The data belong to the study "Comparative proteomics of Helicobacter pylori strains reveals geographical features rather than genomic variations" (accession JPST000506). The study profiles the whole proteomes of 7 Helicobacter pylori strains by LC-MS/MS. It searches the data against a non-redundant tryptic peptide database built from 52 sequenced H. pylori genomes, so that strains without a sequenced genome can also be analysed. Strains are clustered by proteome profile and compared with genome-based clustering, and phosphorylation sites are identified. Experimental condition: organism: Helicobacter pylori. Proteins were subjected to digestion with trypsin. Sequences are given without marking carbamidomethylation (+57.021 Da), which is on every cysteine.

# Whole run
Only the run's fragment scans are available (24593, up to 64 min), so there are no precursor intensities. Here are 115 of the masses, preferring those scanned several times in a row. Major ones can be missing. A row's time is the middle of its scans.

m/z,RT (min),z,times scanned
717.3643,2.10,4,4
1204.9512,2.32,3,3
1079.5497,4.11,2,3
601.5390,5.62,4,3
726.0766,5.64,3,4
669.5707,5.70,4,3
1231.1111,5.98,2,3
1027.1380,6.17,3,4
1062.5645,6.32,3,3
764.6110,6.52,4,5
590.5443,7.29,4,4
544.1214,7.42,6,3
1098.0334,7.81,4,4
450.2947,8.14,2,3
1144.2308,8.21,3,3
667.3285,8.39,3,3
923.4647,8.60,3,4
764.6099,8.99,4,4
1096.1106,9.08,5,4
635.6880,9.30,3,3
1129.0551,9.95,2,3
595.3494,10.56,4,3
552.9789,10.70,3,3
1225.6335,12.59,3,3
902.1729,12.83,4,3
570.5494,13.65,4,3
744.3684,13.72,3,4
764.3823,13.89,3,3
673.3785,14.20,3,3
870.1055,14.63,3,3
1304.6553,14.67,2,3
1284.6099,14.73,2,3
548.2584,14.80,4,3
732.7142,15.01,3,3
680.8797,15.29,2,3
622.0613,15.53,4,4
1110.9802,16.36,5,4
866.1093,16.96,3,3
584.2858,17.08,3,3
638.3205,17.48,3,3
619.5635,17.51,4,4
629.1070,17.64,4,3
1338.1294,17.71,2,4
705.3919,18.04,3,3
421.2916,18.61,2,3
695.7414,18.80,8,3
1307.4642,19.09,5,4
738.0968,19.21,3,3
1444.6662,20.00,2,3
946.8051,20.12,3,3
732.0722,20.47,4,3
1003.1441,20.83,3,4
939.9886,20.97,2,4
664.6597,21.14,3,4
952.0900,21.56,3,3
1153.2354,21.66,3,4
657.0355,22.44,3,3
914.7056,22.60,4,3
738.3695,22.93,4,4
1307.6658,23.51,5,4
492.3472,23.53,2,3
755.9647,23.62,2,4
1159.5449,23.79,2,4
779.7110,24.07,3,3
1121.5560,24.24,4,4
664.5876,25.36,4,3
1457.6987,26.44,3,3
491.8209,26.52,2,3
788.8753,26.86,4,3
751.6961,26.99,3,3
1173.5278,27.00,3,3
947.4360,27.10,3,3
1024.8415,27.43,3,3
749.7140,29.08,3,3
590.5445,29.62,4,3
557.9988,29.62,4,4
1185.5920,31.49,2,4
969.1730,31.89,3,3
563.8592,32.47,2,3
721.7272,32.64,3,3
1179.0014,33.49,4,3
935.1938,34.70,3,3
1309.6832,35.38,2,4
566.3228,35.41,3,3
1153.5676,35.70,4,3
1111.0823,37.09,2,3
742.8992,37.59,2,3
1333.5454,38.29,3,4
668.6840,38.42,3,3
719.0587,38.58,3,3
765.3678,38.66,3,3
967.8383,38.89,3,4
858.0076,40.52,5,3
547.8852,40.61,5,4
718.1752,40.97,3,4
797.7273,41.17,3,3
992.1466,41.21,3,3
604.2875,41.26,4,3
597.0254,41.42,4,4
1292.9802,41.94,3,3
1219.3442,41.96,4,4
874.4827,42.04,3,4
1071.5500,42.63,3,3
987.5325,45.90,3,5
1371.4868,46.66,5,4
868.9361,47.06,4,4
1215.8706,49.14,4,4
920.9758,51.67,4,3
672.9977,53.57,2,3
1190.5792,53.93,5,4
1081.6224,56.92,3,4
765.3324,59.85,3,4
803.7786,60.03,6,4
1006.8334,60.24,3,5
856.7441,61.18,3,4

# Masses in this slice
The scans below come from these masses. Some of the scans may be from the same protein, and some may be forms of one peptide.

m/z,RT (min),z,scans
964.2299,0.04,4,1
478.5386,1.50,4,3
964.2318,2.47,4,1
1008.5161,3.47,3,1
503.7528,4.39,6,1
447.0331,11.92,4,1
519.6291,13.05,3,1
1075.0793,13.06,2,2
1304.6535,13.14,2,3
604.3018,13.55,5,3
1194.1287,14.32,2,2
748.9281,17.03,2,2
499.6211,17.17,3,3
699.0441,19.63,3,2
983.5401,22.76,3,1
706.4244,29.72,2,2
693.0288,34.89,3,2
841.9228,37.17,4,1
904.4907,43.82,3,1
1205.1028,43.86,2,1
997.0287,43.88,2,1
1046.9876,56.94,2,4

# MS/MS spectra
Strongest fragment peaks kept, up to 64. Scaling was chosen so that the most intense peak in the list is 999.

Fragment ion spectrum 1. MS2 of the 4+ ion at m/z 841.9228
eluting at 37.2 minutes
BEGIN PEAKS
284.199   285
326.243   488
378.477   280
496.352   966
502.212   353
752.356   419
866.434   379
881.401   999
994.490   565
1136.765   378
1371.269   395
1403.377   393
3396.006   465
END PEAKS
Ions assigned:
int. LVA 284.20
b3+ 326.24
b5+ 496.35
y7+ 752.36
y8+ 881.40
y9+ 994.49
Top hit: VILVAPTAGAGDLQTDWEDFLGTLEASDFANK (60%)

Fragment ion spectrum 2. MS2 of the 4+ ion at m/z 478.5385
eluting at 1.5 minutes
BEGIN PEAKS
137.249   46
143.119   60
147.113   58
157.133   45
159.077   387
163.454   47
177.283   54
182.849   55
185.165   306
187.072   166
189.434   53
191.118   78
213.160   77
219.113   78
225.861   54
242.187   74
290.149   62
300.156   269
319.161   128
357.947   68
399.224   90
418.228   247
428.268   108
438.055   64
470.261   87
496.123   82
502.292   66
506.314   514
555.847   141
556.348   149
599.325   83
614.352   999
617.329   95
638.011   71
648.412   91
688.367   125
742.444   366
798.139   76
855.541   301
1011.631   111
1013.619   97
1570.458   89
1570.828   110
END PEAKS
Ions assigned:
y1+ 147.11
a2+ 159.08
int. LV-CO 185.17
b2+ 187.07
int. AF-CO 191.12
int. LV 213.16
int. AF 219.11
int. LK 242.19
int. AFA 290.15
b3+ 300.16
y3+ 319.16
b4+ 399.22
y4+ 418.23
y8++ 428.27
b5+ 470.26
y10++ 506.31
y11++ 555.85
y11++ iso1 556.35
b6-H2O+ 599.33
y6+ 614.35
b6+ 617.33
b7+ 688.37
y7+ 742.44
Top hit: DALVAFALVGVLKPVVGDK (99%)

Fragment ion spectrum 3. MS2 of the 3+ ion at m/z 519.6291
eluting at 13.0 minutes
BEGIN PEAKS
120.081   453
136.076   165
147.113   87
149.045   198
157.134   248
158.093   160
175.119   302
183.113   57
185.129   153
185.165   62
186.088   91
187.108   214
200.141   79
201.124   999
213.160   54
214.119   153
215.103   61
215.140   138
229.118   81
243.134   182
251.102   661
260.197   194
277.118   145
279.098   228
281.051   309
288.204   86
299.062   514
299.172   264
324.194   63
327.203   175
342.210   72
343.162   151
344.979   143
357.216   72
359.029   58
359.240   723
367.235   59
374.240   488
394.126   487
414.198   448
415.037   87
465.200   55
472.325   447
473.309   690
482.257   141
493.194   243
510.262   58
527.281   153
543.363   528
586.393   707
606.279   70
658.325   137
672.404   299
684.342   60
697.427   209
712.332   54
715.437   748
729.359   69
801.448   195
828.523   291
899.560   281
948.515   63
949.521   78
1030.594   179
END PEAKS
Ions assigned:
y1+ 147.11
int. AL-CO 157.13
int. NA-CO 158.09
int. AL 185.13
int. LV-CO 185.17
int. NA 186.09
a2+ 201.12
int. LV 213.16
int. VN 214.12
int. LE-CO 215.14
b2+ 229.12
int. LE 243.13
y2+ 260.20
int. LNA 299.17
int. LVN 327.20
b3+ 343.16
y3-NH3+ 357.22
y3+ 374.24
b4+ 414.20
y4+ 473.31
b5-NH3+ 510.26
b5+ 527.28
y5+ 586.39
b6+ 658.33
y6-H2O+ 697.43
b7-NH3+ 712.33
y6+ 715.44
b7+ 729.36
y7+ 828.52
y8+ 899.56
y9+ 1030.59
Top hit: DLNALMALELVNLK (99%)
Probably mixed in: DYDVLFEEAIALR, charge 3, m/z 518.60; its peaks: y1+ 175.12, b2+ 279.10, y2+ 288.20, y3+ 359.24, b3+ 394.13, y4+ 472.33, b4+ 493.19, y5+ 543.36, b5+ 606.28, y6+ 672.40, y7+ 801.45, y8+ 948.52

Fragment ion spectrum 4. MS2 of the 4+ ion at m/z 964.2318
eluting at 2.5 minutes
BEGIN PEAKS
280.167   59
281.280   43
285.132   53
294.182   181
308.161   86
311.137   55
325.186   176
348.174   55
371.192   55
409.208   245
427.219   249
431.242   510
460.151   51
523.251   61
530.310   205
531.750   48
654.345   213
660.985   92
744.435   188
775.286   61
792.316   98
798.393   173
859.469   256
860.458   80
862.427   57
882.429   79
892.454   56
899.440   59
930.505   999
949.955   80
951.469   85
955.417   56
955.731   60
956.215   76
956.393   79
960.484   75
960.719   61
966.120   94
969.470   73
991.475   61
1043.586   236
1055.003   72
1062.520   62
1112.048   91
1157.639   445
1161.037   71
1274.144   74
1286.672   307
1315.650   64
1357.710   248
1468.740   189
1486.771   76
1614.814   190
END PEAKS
Ions assigned:
y2+ 294.18
b3-H2O+ 325.19
int. QIE 371.19
b4-NH3+ 427.22
y3+ 431.24
y4+ 530.31
b6-NH3+ 654.35
y6+ 744.44
b15-H2O++ 798.39
y7+ 859.47
b16-H2O++ 862.43
b8-H2O+ 882.43
y8+ 930.51
b9-H2O+ 969.47
b18-NH3++ 991.48
y9+ 1043.59
b19-H2O++ 1055.00
b20-NH3++ 1112.05
y10+ 1157.64
y11+ 1286.67
y12+ 1357.71
y13-NH3+ 1468.74
y14+ 1614.81
Top hit: QTITNLDNSIAHFGTQEQQIEQAENIADTLVHFK (55%); alternatively ETITNLNNSIAHFGTQEQQIEQAENIADTLVHFK (35%)
Different peptides fit this precursor.

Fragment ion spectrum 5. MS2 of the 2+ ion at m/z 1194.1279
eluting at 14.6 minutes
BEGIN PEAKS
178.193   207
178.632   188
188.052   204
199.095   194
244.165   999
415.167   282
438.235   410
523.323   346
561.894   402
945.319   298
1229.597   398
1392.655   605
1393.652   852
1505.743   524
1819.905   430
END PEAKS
Ions assigned:
y2+ 244.17
b5-NH3+ 438.24
y11+ 1229.60
y12+ 1392.66
y12+ iso1 1393.65
y13+ 1505.74
y16+ 1819.91
Top hit: GLGNILSNIIYEESLNDNAIPK (60%)

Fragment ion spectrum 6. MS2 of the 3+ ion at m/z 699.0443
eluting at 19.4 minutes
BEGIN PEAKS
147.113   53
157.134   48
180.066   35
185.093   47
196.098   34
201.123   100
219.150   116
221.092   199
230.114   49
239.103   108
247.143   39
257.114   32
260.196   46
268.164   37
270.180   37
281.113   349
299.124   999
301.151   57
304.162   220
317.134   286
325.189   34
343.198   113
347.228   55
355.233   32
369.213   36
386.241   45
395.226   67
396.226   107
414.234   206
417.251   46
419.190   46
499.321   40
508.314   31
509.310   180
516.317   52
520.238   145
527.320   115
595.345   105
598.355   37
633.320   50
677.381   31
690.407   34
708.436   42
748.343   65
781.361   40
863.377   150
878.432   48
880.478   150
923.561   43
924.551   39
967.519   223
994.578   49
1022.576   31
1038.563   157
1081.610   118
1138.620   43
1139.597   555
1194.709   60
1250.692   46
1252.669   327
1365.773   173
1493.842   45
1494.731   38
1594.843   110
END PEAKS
Ions assigned:
y1+ 147.11
y2+ 260.20
a3+ 343.20
y3+ 347.23
y7++ 414.23
y6+ 690.41
Top hit: IEQEKQNIREHLETSLK (90%)

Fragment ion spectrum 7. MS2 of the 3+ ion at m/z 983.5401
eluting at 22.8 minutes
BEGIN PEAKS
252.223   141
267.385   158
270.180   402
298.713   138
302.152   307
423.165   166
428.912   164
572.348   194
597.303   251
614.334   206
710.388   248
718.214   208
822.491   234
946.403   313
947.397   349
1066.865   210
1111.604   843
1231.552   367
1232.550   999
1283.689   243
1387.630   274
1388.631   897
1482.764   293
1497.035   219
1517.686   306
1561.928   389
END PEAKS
Ions assigned:
b3+ 270.18
y5+ 572.35
b6-NH3+ 597.30
b6+ 614.33
b7-NH3+ 710.39
y7+ 822.49
y21++ 1111.60
Top hit: GIVVMNIPTANTIAAVELTM[Oxidation]AHLINAVR (60%)

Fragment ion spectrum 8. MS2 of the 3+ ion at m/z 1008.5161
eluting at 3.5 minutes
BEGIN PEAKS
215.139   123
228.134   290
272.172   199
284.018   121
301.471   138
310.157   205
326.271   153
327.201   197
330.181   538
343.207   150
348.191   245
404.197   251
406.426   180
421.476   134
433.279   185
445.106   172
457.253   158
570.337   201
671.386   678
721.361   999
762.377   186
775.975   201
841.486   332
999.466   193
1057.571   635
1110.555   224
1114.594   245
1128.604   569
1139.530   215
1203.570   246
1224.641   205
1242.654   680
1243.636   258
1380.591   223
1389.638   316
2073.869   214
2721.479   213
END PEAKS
Ions assigned:
int. TL 215.14
int. NI 228.13
y2+ 272.17
b3-H2O+ 330.18
y3+ 343.21
b3+ 348.19
y4+ 457.25
y5+ 570.34
y6+ 671.39
y8+ 841.49
y10+ 1057.57
y11+ 1128.60
b10+ 1139.53
y12-H2O+ 1224.64
y12+ 1242.65
Top hit: LSFISQDFSNISLDTLNATN[Deamidated]GLTLNAPR (85%)

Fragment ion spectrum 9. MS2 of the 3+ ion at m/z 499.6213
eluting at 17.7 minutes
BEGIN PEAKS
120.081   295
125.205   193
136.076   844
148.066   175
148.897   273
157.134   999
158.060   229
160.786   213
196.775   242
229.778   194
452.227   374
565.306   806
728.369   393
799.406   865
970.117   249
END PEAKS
Ions assigned:
immonium Y 136.08
a2+ 157.13
y3+ 452.23
y4+ 565.31
y5+ 728.37
y6+ 799.41
Top hit: ALLSSLIAYLNYR (90%)

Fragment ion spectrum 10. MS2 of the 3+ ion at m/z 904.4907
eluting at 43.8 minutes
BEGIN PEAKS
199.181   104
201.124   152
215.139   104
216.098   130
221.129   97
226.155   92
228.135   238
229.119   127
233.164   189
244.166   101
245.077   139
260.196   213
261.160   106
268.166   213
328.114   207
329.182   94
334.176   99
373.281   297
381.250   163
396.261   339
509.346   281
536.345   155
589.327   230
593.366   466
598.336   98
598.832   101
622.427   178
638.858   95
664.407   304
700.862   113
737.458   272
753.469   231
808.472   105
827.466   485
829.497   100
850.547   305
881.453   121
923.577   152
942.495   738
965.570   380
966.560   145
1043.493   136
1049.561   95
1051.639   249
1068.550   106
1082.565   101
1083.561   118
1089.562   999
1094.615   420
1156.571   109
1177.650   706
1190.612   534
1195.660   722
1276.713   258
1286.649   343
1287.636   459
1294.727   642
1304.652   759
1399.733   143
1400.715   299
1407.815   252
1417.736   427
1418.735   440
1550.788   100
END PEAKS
Ions assigned:
int. TV 201.12
int. NT 216.10
b2+ 226.16
int. LN 228.14
int. LD 229.12
int. DE 245.08
y2+ 260.20
int. PAV 268.17
int. LNT 329.18
int. GYL 334.18
y3+ 373.28
int. PAVI 381.25
b4+ 396.26
b5+ 509.35
y4+ 536.35
b11-H2O++ 589.33
y5+ 593.37
b11++ 598.34
b6+ 622.43
b12-H2O++ 638.86
y6+ 664.41
y12-NH3++ 700.86
b7+ 737.46
y7+ 827.47
b8+ 850.55
y8+ 942.50
b9+ 965.57
y9+ 1089.56
b10+ 1094.62
b11-H2O+ 1177.65
y10+ 1190.61
b11+ 1195.66
b12-H2O+ 1276.71
y11-H2O+ 1286.65
y11-NH3+ 1287.64
b12+ 1294.73
y11+ 1304.65
y12-H2O+ 1399.73
y12-NH3+ 1400.72
b13+ 1407.82
y12+ 1417.74
y12+ iso1 1418.74
Top hit: KPAVILDLDETVLNTFDYAGYLIK (99%)

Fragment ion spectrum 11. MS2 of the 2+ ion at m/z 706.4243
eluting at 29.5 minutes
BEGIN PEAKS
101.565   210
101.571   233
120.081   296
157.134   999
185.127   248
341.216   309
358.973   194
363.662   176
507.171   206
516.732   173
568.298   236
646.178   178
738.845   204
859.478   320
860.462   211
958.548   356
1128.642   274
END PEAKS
Ions assigned:
a2+ 157.13
b2+ 185.13
b4+ 341.22
y7+ 859.48
y8+ 958.55
y10+ 1128.64
Top hit: AIVGLVEILDELK (90%)

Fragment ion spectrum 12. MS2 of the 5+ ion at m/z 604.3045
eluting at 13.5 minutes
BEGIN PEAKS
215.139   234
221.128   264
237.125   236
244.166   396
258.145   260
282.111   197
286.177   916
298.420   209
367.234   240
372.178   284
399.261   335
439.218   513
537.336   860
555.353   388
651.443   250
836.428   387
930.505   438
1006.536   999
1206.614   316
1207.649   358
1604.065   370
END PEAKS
Ions assigned:
b2+ 215.14
y2-H2O+ 258.15
b3+ 286.18
b4+ 399.26
y3+ 439.22
b6-H2O+ 537.34
b6+ 555.35
y6+ 836.43
y8+ 1006.54
y10+ 1206.61
Top hit: TIALVGLGDQDTYSETFAEGIFHIYEK (90%)

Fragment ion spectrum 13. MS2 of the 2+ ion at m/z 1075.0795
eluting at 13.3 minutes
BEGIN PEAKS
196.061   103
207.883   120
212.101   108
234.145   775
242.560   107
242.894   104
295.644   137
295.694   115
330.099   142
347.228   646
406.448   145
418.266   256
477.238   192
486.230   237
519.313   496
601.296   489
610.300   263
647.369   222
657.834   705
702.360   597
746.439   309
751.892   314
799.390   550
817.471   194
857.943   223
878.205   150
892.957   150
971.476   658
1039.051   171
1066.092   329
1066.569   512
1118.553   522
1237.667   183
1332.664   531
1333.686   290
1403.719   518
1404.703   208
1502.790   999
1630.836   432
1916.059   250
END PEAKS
Ions assigned: none
Top hit: no reliable match

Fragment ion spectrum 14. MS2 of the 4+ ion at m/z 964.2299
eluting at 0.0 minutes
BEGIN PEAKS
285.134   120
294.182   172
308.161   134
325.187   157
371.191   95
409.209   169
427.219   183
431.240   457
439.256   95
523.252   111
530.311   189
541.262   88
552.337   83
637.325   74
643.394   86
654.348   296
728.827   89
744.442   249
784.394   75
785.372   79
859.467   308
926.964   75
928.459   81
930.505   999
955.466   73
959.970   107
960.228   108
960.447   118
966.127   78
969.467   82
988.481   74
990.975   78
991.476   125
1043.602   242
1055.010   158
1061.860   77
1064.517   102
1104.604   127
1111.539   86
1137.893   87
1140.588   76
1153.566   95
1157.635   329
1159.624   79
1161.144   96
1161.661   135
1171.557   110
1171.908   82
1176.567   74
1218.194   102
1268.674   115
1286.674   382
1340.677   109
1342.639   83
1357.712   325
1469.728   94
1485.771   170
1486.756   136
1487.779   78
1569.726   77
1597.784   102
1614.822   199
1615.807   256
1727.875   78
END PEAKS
Ions assigned:
int. HF 285.13
y2+ 294.18
int. QIE 371.19
b4-H2O+ 427.22
y3+ 431.24
y4+ 530.31
b5-H2O+ 541.26
y5+ 643.39
b6-H2O+ 654.35
y6+ 744.44
y7+ 859.47
y8+ 930.51
parent-NH3++++ 959.97
parent-NH3++++ iso1 960.23
b9-H2O+ 969.47
b18-H2O++ 990.98
b18-NH3++ 991.48
b19-H2O++ 1055.01
b20-H2O++ 1111.54
y10+ 1157.64
b21-NH3++ 1176.57
y11-H2O+ 1268.67
y11+ 1286.67
y12-NH3+ 1340.68
y12+ 1357.71
y13+ 1485.77
y14-NH3+ 1597.78
y14+ 1614.82
Top hit: ETITNLNNSIAHFGTQEQQIEQAENIADTLVHFK (50%); alternatively QTITNLDNSIAHFGTQEQQIEQAENIADTLVHFK (35%)
Different peptides fit this precursor.

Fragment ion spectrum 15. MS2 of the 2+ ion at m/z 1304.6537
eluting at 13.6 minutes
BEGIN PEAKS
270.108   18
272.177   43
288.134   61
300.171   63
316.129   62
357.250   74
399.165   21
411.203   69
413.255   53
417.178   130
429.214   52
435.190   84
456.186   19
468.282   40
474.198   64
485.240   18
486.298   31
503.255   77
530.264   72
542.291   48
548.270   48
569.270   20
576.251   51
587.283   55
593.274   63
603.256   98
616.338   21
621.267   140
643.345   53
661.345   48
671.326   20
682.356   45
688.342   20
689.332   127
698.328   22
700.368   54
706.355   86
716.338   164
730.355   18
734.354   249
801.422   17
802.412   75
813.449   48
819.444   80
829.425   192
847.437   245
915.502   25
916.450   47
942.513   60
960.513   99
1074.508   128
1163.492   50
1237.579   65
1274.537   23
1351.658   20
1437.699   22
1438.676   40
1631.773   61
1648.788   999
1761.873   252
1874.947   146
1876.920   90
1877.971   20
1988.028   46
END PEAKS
Ions assigned:
int. WI-CO 272.18
b3-H2O+ 288.13
int. WI 300.17
int. EW 316.13
y3+ 357.25
int. EWI-H2O 411.20
int. WII 413.26
b4-H2O+ 417.18
int. EWI 429.21
b4+ 435.19
y4-H2O+ 468.28
int. GTEW 474.20
y4+ 486.30
int. TEWI 530.26
a5+ 593.27
b5-H2O+ 603.26
b5+ 621.27
a6+ 706.36
b6-H2O+ 716.34
y6+ 730.36
b6+ 734.35
a7+ 819.44
b7-H2O+ 829.43
b7+ 847.44
y7+ 916.45
b8-H2O+ 942.51
b8+ 960.51
y9+ 1074.51
y10+ 1237.58
y12+ 1437.70
y14-NH3+ 1631.77
y14+ 1648.79
y15+ 1761.87
y16+ 1874.95
y17+ 1988.03
Top hit: FGTEWIILPNSLYGTWEDEPIK (55%); alternatively FGTEWIILPNSLYGTWEDEPLK (40%)
I/L variants: identical fragment masses.

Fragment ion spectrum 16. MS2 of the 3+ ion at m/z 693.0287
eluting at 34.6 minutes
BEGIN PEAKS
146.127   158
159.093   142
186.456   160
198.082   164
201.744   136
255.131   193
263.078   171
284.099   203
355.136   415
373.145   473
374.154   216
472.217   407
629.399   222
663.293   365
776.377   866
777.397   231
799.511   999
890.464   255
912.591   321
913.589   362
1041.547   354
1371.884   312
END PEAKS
Ions assigned:
y6+ 663.29
y7+ 776.38
b10+ 1041.55
Top hit: ETLGVIEEGLFLLDSDAQK (60%)

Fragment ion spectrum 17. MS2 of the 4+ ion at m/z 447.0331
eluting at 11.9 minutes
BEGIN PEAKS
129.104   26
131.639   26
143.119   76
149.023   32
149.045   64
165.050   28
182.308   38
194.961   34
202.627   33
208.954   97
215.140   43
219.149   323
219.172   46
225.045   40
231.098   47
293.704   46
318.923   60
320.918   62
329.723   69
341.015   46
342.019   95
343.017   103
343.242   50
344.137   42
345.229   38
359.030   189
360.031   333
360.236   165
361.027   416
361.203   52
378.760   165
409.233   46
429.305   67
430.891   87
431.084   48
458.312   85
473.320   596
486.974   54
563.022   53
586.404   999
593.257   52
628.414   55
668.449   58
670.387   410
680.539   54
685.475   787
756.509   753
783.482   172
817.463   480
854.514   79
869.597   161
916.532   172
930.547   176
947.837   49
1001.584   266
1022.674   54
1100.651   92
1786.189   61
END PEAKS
Ions assigned:
y1-H2O+ 129.10
int. IT 215.14
a2+ 219.15
int. TE 231.10
y5++ 293.70
y6++ 343.24
y3+ 360.24
int. FGR 361.20
y7++ 378.76
y4+ 473.32
y5+ 586.40
y6-NH3+ 668.45
y6+ 685.48
y7+ 756.51
y8+ 869.60
b8+ 916.53
b10+ 1100.65
Top hit: VFGRLITEIAVLLRGK (90%)

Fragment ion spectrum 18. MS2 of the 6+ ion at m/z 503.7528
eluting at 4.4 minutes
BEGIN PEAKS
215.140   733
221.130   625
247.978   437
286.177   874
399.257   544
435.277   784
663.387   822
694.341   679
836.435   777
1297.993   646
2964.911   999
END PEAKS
The same neutral mass as scan 12, in a different charge state, but 9 min earlier. Shared peaks include scan 12's b2+, b3+, b4+ and y6+.
Ions assigned:
b2+ 215.14
b3+ 286.18
b4+ 399.26
y6+ 836.44
Top hit: TIALVGLGDQDTYSETFAEGIFHIYEK (60%)

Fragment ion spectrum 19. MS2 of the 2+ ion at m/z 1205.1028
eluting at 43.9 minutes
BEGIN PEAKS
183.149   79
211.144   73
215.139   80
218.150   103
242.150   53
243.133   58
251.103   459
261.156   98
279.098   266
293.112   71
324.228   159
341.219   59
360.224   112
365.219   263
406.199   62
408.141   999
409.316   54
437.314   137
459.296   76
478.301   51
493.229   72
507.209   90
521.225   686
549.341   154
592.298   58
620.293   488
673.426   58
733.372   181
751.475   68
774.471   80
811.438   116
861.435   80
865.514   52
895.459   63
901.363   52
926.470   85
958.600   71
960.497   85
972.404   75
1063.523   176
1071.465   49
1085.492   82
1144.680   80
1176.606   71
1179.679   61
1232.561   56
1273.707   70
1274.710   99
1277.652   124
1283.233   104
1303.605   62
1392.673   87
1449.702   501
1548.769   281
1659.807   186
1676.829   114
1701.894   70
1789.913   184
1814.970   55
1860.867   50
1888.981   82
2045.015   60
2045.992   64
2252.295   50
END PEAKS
Ions assigned:
int. TL 215.14
y2+ 218.15
int. LQ 242.15
int. EI 243.13
a2+ 251.10
b2+ 279.10
int. YE 293.11
int. VLQ 341.22
y3+ 365.22
int. YEI 406.20
b3+ 408.14
y4+ 478.30
a4+ 493.23
b4+ 521.23
y5+ 549.34
a5+ 592.30
b5+ 620.29
b6+ 733.37
y7+ 811.44
b7+ 861.44
y16++ 895.46
y8+ 926.47
b8+ 960.50
y9+ 1063.52
y10+ 1176.61
y11+ 1277.65
y12+ 1392.67
y13+ 1449.70
y14+ 1548.77
y15-NH3+ 1659.81
y15+ 1676.83
y16+ 1789.91
b16+ 1860.87
y17+ 1888.98
Top hit: DYEIVLQVGDTLHDFDALFAK (50%); alternatively DYEIVLQVGDTLHDFDAIFAK (50%)
I/L variants: identical fragment masses.

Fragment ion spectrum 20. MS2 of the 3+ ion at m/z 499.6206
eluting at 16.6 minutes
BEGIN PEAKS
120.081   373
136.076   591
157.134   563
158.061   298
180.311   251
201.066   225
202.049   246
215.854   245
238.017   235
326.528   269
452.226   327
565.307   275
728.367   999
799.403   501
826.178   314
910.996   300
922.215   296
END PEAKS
Same precursor as scan 9. Shared peaks include that scan's y3+, y4+, y5+ and y6+.
Ions assigned:
immonium Y 136.08
a2+ 157.13
y3+ 452.23
y4+ 565.31
y5+ 728.37
y6+ 799.40
Top hit: ALLSSLIAYLNYR (90%)

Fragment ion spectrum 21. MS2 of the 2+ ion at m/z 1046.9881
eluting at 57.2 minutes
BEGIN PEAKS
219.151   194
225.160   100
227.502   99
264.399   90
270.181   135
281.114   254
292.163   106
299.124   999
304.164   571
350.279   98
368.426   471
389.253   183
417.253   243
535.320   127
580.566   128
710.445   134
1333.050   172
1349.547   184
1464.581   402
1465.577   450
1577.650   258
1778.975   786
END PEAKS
Ions assigned:
a2+ 219.15
int. VGL 270.18
b3+ 304.16
a4+ 389.25
b4+ 417.25
y11+ 1349.55
y12+ 1464.58
y12+ iso1 1465.58
y13+ 1577.65
Top hit: FVGLVIDEDNQDDLTDER (90%)

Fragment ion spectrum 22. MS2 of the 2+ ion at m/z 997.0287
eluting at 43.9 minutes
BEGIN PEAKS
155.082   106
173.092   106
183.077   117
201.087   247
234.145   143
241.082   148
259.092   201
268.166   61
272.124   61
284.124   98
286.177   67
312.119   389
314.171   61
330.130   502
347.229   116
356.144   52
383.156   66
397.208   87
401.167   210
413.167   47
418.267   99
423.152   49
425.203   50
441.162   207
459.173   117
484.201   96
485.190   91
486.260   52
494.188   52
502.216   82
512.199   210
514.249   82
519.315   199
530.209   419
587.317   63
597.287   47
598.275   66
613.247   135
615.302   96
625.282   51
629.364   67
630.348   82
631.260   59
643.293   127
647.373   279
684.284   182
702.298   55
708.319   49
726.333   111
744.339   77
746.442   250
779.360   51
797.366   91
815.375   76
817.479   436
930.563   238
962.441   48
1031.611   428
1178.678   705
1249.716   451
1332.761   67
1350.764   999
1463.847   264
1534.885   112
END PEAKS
Ions assigned: none
Top hit: no reliable match

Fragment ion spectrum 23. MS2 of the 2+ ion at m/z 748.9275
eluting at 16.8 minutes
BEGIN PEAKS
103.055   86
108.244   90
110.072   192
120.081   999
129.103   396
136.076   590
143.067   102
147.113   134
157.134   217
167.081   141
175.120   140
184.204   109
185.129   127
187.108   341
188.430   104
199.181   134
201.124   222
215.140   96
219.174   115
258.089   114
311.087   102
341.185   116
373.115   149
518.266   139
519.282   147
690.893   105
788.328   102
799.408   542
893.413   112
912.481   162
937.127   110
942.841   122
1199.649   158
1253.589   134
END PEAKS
Ions assigned:
immonium Y 136.08
a2+ 157.13
y1+ 175.12
b2+ 185.13
y6+ 799.41
y7+ 912.48
y10+ 1199.65
Top hit: ALLSSLIAYLNYR (90%)

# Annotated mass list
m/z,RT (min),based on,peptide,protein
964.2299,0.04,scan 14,ETITNLNNSIAHFGTQEQQIEQAENIADTLVHFK (uncertain),-
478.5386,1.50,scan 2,DALVAFALVGVLKPVVGDK,D-3-phosphoglycerate dehydrogenase (A0A1Q9G2Z5)
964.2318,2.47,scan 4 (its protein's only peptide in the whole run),QTITNLDNSIAHFGTQEQQIEQAENIADTLVHFK (uncertain),"BabB-adhesin (E5FPV3), if the peptide is right (rests on one peptide)"
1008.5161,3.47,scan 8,LSFISQDFSNISLDTLNATN[Deamidated]GLTLNAPR,Toxin (A0AB73QEV6)
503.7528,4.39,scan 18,TIALVGLGDQDTYSETFAEGIFHIYEK (uncertain),"a variant or close relative of fldA, if the peptide is right"
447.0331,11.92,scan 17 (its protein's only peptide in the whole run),VFGRLITEIAVLLRGK,rplM (rests on one peptide)
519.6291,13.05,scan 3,DLNALMALELVNLK,a variant or close relative of Anaphase-promoting protein (A0A7Z6UYW7)
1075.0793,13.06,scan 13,unassigned,-
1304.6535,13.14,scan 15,FGTEWIILPNSLYGTWEDEPIK (I or L uncertain),"5'-nucleotidase, lipoprotein e(P4) family (A0ABD7CDB6)"
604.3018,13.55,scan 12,TIALVGLGDQDTYSETFAEGIFHIYEK,a variant or close relative of fldA
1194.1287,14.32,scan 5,GLGNILSNIIYEESLNDNAIPK (uncertain),"a variant or close relative of Toxin (A0AB73QEV6), if the peptide is right"
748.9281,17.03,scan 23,ALLSSLIAYLNYR,Anaphase-promoting protein (A0A7Z6UYW7)
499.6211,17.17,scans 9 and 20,ALLSSLIAYLNYR,Anaphase-promoting protein (A0A7Z6UYW7)
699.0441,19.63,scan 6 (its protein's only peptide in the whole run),IEQEKQNIREHLETSLK,cagL (rests on one peptide)
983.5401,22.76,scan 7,GIVVMNIPTANTIAAVELTM[Oxidation]AHLINAVR (uncertain),"D-3-phosphoglycerate dehydrogenase (A0A1Q9G2Z5), if the peptide is right"
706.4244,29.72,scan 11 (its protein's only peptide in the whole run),AIVGLVEILDELK,bioA (rests on one peptide)
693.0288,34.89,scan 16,ETLGVIEEGLFLLDSDAQK (uncertain),"Anaphase-promoting protein (A0A7Z6UYW7), if the peptide is right"
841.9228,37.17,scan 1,VILVAPTAGAGDLQTDWEDFLGTLEASDFANK (uncertain),"fldA, if the peptide is right"
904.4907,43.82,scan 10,KPAVILDLDETVLNTFDYAGYLIK,"5'-nucleotidase, lipoprotein e(P4) family (A0ABD7CDB6)"
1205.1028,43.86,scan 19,DYEIVLQVGDTLHDFDALFAK (I or L uncertain),"5'-nucleotidase, lipoprotein e(P4) family (A0ABD7CDB6)"
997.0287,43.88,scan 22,unassigned,-
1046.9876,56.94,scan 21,FVGLVIDEDNQDDLTDER,fldA

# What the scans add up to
- Scans 3, 9, 20 and 23: 2 peptides of Anaphase-promoting protein (EGV97_07990, A0A7Z6UYW7) or of its close relatives. Scan 16 may belong here too.
- Scans 10, 15 and 19: 3 peptides of 5'-nucleotidase, lipoprotein e(P4) family (HGK51_06145, A0ABD7CDB6). These scans cover residues 67-90, 179-199 and 218-239 of its 245 residues.
- Scans 12 and 21: 2 peptides of Flavodoxin (fldA, Q9ZK53) or of its close relatives. Scans 1 and 18 may belong here too.